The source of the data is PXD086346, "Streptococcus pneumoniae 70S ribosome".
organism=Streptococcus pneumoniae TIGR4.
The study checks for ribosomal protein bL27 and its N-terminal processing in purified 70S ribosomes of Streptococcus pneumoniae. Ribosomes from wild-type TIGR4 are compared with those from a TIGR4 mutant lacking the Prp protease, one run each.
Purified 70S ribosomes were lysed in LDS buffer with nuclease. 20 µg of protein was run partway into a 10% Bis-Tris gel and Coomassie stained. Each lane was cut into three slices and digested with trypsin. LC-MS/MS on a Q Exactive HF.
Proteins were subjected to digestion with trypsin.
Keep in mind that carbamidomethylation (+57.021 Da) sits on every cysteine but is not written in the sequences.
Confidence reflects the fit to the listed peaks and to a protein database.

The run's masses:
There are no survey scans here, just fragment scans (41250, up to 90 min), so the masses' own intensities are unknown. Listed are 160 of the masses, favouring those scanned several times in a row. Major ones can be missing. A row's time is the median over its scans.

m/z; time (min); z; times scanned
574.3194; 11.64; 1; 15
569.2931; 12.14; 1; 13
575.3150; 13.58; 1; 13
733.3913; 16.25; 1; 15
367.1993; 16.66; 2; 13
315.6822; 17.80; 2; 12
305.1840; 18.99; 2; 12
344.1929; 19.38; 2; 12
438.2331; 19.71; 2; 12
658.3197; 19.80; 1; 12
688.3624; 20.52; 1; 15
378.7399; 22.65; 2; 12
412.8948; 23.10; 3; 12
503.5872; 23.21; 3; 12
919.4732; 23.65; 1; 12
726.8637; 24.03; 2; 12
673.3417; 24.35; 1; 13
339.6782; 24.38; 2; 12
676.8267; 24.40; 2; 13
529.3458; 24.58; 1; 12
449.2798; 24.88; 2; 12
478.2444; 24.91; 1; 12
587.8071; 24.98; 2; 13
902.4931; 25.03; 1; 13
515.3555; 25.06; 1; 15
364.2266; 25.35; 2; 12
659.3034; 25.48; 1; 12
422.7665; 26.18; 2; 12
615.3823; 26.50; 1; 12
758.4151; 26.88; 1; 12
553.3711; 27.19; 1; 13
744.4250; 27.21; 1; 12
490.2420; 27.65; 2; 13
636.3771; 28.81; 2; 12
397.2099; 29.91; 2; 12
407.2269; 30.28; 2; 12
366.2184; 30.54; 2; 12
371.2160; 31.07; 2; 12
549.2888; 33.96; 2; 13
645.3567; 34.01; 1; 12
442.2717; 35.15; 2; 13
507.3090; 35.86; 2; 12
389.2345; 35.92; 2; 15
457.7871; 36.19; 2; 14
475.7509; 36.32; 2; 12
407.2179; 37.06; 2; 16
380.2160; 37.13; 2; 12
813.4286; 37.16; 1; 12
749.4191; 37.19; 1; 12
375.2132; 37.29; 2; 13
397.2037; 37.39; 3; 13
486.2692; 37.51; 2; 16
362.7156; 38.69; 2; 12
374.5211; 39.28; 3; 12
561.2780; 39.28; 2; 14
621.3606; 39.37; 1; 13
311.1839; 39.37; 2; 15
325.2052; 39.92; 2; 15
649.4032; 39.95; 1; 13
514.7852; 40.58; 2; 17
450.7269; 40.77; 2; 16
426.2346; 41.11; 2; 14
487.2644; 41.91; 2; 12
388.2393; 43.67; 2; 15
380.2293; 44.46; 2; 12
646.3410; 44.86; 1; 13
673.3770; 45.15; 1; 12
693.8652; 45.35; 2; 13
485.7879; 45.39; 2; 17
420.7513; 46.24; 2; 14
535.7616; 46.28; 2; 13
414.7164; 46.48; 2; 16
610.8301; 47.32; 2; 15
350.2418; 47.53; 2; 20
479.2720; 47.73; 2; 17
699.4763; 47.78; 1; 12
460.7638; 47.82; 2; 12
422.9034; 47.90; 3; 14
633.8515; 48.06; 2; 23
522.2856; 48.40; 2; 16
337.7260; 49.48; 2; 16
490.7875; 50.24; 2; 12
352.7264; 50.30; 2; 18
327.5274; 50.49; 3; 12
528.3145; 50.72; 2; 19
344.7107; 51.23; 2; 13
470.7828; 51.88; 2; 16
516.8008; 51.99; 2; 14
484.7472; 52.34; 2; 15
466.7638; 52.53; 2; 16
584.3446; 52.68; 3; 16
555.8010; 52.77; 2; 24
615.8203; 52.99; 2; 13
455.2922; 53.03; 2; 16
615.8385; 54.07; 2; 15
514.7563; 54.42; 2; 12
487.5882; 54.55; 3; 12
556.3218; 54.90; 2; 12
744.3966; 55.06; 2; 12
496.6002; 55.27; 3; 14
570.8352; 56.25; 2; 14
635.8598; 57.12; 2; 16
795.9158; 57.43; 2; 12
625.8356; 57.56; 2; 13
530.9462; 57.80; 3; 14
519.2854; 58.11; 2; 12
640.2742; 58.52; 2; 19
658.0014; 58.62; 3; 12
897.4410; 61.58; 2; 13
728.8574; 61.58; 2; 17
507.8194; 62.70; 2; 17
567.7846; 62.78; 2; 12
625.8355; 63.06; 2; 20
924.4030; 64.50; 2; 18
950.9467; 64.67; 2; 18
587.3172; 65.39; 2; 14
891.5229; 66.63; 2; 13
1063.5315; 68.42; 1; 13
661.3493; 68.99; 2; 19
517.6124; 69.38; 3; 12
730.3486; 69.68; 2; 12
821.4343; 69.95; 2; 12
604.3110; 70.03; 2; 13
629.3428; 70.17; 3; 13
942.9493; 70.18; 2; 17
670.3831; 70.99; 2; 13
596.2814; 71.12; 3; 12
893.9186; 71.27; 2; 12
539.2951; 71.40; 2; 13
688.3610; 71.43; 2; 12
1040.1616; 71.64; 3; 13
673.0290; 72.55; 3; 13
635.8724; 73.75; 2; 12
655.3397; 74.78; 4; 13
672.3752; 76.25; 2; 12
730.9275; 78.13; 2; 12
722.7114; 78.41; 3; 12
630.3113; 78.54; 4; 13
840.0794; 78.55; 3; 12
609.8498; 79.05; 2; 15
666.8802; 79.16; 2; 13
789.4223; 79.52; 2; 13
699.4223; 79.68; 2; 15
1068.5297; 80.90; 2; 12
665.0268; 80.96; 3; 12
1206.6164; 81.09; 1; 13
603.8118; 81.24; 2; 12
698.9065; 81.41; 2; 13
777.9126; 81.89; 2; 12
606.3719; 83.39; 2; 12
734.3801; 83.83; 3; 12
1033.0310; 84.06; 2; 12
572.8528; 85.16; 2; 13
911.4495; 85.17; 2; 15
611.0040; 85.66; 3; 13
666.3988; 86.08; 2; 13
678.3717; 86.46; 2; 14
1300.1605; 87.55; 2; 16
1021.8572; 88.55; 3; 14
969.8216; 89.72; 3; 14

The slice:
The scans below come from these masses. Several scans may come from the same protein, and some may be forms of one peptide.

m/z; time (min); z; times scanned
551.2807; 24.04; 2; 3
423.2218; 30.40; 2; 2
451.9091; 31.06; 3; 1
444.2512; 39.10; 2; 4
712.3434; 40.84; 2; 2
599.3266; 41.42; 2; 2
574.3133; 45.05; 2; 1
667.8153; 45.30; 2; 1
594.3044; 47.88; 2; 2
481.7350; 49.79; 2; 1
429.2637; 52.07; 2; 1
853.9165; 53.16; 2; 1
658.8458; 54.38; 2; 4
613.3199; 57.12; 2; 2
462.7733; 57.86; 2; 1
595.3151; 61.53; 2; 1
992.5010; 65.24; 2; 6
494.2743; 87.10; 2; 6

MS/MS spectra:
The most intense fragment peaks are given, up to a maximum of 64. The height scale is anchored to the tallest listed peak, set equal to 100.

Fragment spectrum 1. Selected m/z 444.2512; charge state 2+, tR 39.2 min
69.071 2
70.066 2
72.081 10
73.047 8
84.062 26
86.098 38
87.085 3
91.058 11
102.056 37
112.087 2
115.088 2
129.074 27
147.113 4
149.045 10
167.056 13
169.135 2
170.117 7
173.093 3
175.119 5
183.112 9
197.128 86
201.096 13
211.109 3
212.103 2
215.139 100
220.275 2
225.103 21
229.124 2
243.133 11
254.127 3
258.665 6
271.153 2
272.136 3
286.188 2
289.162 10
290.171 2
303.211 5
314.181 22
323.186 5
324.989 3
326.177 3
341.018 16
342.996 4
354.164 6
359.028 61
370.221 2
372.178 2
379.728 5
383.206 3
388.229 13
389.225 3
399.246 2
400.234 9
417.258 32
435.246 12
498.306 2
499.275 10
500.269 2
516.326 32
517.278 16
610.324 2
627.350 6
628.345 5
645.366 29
Ranked matches: {"LEKIDGGR": 0.25}
Annotation: 86.098 [immonium L/I]; 102.056 [immonium E]; 112.087 [immonium R-NH3]; 175.119 [y1]; 215.139 [a2]; 243.133 [b2]; 271.153 [y3-H2O]; 272.136 [y3-NH3]; 289.162 [y3]; 314.181 [y6-H2O++]; 323.186 [y6++]; 435.246 [prec-H2O++]; 517.278 [y5]; 627.350 [y6-H2O]; 628.345 [y6-NH3]; 645.366 [y6]

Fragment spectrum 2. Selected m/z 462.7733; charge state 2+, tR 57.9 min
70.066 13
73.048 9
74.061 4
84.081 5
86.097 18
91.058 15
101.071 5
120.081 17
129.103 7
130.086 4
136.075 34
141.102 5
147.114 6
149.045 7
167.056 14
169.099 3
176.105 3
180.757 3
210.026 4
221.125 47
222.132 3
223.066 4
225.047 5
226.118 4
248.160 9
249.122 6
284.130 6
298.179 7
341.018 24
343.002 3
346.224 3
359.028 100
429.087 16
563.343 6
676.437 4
Ranked matches: {"TFITTLTK": 0.98}
Annotation: 74.061 [a1]; 84.081 [immonium K-NH3]; 86.097 [immonium L/I]; 120.081 [immonium F]; 129.103 [y1-H2O]; 130.086 [y1-NH3]; 147.114 [y1]; 221.125 [a2]; 248.160 [y2]; 249.122 [b2]; 563.343 [y5]; 676.437 [y6]

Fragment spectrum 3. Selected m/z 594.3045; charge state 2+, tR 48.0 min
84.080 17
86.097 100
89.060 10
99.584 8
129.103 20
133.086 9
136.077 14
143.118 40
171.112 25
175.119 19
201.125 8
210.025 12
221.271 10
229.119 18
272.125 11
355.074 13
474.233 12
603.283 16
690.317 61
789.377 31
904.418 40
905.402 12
Ranked matches: {"GLIDVSENANR": 0.99}
Annotation: 86.097 [immonium L/I]; 143.118 [a2]; 171.112 [b2]; 175.119 [y1]; 201.125 [int. ID-CO]; 229.119 [int. ID]; 474.233 [y4]; 603.283 [y5]; 690.317 [y6]; 789.377 [y7]; 904.418 [y8]

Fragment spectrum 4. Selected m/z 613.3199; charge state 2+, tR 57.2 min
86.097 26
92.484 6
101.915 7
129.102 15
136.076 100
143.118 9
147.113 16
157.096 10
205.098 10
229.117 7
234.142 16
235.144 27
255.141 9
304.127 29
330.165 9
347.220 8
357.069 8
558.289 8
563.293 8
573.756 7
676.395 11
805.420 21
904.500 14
Ranked matches: {"GTYVELTDISK": 0.99}
Annotation: 86.097 [immonium L/I]; 129.102 [y1-H2O]; 136.076 [immonium Y]; 147.113 [y1]; 229.117 [int. VE]; 234.142 [y2]; 304.127 [b3-H2O]; 330.165 [int. LTD]; 347.220 [y3]; 563.293 [y5]; 676.395 [y6]; 805.420 [y7]; 904.500 [y8]

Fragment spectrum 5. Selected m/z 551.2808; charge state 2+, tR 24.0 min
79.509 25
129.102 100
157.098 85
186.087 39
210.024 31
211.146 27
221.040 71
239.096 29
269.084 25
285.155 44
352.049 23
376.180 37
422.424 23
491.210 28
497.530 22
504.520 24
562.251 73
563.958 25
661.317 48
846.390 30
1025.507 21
Ranked matches: {"GVVGQVADNDK": 0.99}
Annotation: 129.102 [a2]; 157.098 [b2]; 186.087 [int. GQ]; 285.155 [int. VGQ]; 376.180 [y3]; 491.210 [y4]; 562.251 [y5]; 661.317 [y6]; 846.390 [y8]

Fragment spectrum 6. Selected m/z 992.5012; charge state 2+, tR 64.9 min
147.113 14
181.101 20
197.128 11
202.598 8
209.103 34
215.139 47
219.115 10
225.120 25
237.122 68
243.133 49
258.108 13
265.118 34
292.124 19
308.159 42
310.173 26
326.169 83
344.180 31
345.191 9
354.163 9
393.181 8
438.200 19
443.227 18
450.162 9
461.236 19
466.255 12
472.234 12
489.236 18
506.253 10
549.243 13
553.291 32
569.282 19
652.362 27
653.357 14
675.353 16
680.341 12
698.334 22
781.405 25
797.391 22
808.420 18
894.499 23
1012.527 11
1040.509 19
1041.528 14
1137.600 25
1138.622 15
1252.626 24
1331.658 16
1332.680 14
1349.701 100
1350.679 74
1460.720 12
Ranked matches: no reliable match

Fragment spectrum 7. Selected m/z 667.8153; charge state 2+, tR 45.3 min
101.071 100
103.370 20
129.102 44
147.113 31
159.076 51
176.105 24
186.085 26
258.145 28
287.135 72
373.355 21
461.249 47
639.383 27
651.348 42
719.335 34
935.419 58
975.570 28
Ranked matches: {"TGQLTDEEWQK": 0.99}
Annotation: 101.071 [immonium Q]; 129.102 [y1-H2O]; 147.113 [y1]; 159.076 [b2]; 186.085 [int. GQ]; 258.145 [y2-NH3]; 287.135 [b3]; 461.249 [y3]; 719.335 [y5]; 935.419 [y7]

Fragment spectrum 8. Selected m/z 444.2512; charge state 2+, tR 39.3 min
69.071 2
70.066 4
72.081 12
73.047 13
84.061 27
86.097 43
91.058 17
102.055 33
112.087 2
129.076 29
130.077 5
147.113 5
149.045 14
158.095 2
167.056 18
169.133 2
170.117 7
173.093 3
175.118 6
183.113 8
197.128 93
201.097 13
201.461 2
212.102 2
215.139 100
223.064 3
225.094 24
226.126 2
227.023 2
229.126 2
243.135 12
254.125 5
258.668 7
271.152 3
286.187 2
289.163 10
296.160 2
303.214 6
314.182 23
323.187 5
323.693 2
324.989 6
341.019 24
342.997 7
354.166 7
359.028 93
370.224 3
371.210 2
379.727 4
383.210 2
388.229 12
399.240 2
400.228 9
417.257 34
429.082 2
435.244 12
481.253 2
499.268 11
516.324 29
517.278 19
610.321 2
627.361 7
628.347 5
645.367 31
Ranked matches: {"LEKIDGGR": 0.30}
Annotation: 86.097 [immonium L/I]; 102.055 [immonium E]; 112.087 [immonium R-NH3]; 158.095 [y1-NH3]; 175.118 [y1]; 215.139 [a2]; 243.135 [b2]; 271.152 [y3-H2O]; 289.163 [y3]; 314.182 [y6-H2O++]; 323.187 [y6++]; 435.244 [prec-H2O++]; 499.268 [y5-H2O]; 517.278 [y5]; 627.361 [y6-H2O]; 628.347 [y6-NH3]; 645.367 [y6]

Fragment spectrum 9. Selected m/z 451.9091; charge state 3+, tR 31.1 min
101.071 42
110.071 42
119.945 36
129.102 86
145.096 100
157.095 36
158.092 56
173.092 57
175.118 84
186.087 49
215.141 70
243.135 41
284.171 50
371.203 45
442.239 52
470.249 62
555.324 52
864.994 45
Ranked matches: {"IENASGQVIASHK": 0.90}
Annotation: 101.071 [immonium Q]; 110.071 [immonium H]; 129.102 [y1-H2O]; 215.141 [a2]; 243.135 [b2]; 284.171 [y2]; 371.203 [y3]; 442.239 [y4]; 555.324 [y5]

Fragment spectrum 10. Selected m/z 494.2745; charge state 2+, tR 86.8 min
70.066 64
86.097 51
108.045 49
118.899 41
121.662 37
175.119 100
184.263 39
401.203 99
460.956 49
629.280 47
Ranked matches: unassigned

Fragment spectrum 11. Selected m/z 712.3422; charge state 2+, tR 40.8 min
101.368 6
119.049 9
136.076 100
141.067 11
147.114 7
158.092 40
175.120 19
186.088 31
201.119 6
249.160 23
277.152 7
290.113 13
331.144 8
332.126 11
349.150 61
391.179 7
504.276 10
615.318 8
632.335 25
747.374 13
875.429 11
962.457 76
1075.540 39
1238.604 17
Ranked matches: {"NAYLSQDQTVER": 0.99}
Annotation: 136.076 [immonium Y]; 158.092 [a2]; 175.120 [y1]; 186.088 [b2]; 331.144 [b3-H2O]; 332.126 [b3-NH3]; 349.150 [b3]; 504.276 [y4]; 615.318 [y5-NH3]; 632.335 [y5]; 747.374 [y6]; 875.429 [y7]; 962.457 [y8]; 1075.540 [y9]; 1238.604 [y10]

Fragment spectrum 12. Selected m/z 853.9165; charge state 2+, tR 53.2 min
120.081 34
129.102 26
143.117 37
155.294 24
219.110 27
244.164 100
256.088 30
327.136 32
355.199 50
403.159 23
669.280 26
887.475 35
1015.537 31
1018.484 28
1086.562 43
Ranked matches: {"AEDGTFAQSGSVALEPK": 0.90}
Annotation: 120.081 [immonium F]; 129.102 [y1-H2O]; 244.164 [y2]; 355.199 [y3-H2O]; 887.475 [y9]; 1015.537 [y10]; 1086.562 [y11]

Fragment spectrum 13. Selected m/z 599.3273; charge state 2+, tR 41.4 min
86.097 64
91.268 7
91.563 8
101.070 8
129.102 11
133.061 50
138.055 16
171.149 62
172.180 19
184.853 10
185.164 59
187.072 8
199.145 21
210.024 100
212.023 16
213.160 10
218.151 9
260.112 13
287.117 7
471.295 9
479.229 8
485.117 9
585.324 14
Ranked matches: {"VVDGELNGPVAK": 0.90}
Annotation: 86.097 [immonium L/I]; 129.102 [y1-H2O]; 171.149 [a2]; 199.145 [b2]; 218.151 [y2]; 471.295 [y5]; 585.324 [y6]

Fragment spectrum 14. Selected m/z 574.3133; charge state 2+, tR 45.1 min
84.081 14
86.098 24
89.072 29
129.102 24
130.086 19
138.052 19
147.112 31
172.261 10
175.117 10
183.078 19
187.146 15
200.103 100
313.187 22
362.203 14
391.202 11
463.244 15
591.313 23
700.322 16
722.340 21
Ranked matches: {"AQILMGATGTGK": 0.99}
Annotation: 84.081 [immonium K-NH3]; 86.098 [immonium L/I]; 129.102 [y1-H2O]; 130.086 [y1-NH3]; 147.112 [y1]; 183.078 [b2-NH3]; 200.103 [b2]; 313.187 [b3]; 362.203 [y4]; 463.244 [y5]; 591.313 [y7]; 722.340 [y8]

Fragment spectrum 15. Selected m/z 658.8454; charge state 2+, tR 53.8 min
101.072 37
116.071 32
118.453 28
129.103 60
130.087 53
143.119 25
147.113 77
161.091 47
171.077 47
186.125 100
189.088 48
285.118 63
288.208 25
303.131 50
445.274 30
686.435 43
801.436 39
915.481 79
Ranked matches: {"STNVNDLQNALK": 0.99}
Annotation: 129.103 [y1-H2O]; 130.087 [y1-NH3]; 147.113 [y1]; 161.091 [a2]; 171.077 [b2-H2O]; 189.088 [b2]; 285.118 [b3-H2O]; 303.131 [b3]; 445.274 [y4]; 801.436 [y7]; 915.481 [y8]

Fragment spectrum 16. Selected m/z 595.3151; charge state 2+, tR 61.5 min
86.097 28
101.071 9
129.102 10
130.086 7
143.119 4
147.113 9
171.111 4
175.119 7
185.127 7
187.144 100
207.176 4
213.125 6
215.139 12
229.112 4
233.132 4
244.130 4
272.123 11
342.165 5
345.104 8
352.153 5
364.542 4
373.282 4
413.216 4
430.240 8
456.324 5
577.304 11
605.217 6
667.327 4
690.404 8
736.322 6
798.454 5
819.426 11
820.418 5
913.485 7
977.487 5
Ranked matches: {"GDVVEIFPASR": 0.99}
Annotation: 86.097 [immonium L/I]; 175.119 [y1]; 244.130 [a3]; 272.123 [b3]; 413.216 [y4-NH3]; 430.240 [y4]; 577.304 [y5]; 690.404 [y6]; 819.426 [y7]

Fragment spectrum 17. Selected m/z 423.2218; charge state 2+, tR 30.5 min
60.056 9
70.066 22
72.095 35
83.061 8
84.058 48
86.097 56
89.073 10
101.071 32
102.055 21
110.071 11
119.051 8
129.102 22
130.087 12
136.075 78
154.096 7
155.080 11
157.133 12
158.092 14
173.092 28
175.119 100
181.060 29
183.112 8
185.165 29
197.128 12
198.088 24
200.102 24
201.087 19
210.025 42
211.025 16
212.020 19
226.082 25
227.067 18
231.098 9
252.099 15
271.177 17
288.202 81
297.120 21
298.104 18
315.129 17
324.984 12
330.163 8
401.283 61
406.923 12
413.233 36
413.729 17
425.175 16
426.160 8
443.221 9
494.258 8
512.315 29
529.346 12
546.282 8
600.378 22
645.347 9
Ranked matches: {"AEVEELR": 0.90}
Annotation: 86.097 [immonium L/I]; 102.055 [immonium E]; 158.092 [y1-NH3]; 173.092 [a2]; 175.119 [y1]; 201.087 [b2]; 271.177 [y2-NH3]; 288.202 [y2]; 546.282 [y4]; 645.347 [y5]
Likely interfering peptide: QDAQILR [z=2] - 315.129 [b3]; 401.283 [y3]; 529.346 [y4]; 600.378 [y5]

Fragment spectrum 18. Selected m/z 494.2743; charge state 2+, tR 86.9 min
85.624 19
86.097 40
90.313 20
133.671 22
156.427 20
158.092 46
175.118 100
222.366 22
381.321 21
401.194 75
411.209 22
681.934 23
Ranked matches: none found

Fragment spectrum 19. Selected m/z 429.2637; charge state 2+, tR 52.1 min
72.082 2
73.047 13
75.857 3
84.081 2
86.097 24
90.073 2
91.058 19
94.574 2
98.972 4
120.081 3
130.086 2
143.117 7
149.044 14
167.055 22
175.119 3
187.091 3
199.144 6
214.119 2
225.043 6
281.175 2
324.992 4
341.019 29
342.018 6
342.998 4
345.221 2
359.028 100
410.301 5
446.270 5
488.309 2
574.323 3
Ranked matches: {"GLIQTIGR": 0.99}
Annotation: 86.097 [immonium L/I]; 143.117 [a2]; 175.119 [y1]; 345.221 [y3]; 446.270 [y4]; 574.323 [y5]

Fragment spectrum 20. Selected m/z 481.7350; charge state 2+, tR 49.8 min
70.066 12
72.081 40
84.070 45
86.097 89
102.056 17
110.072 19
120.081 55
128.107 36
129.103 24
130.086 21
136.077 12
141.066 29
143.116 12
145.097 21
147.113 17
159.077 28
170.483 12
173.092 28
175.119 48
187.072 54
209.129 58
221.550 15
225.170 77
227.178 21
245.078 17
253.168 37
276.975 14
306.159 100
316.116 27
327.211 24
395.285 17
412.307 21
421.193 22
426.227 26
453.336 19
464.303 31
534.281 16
Ranked matches: {"ADEIIDMR": 0.99}
Annotation: 86.097 [immonium L/I]; 102.056 [immonium E]; 159.077 [a2]; 175.119 [y1]; 187.072 [b2]; 306.159 [y2]; 316.116 [b3]; 421.193 [y3]; 534.281 [y4]

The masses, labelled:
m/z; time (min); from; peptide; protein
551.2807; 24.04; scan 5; GVVGQVADNDK; pbp2a
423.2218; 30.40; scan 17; AEVEELR; dnaC
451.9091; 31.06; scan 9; IENASGQVIASHK; pbp2a
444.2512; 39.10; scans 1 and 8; LEKIDGGR (only a guess); ABC transporter, ATP-binding protein (A0A0H2URQ2), if the peptide is right
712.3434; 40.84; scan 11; NAYLSQDQTVER; pbp2a
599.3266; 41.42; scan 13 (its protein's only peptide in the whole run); VVDGELNGPVAK; aspS (rests on one peptide)
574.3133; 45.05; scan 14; AQILMGATGTGK; uvrB
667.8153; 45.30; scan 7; TGQLTDEEWQK; dnaC
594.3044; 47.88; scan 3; GLIDVSENANR; dnaC
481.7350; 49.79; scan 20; ADEIIDMR; ABC transporter, ATP-binding protein (A0A0H2URQ2)
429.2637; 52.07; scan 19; GLIQTIGR; uvrB
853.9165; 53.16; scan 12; AEDGTFAQSGSVALEPK; pbp2a
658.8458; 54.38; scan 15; STNVNDLQNALK; pbp2a
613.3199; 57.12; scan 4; GTYVELTDISK; pbp2a
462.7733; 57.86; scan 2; TFITTLTK; uvrB
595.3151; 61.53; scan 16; GDVVEIFPASR; uvrB
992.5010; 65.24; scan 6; unlabelled; -
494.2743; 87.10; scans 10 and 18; unlabelled; -

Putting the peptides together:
- Scans 2, 14, 16 and 19: 4 peptides of UvrABC system protein B (uvrB, Q54986). These scans cover residues 39-50, 202-212, 453-460 and 538-545 of its 662 residues.
- Scans 3, 7 and 17: 3 peptides of Replicative DNA helicase (dnaC, A0A0H2USB2). These scans cover residues 2-8, 146-156 and 265-275 of its 450 residues.
- Scans 4, 5, 9, 11, 12 and 15: 6 peptides of Penicillin-binding protein 2a (pbp2a, Q8DNB6). These scans cover residues 79-90, 111-121, 169-180, 360-376, 382-392 and 537-549 of its 731 residues.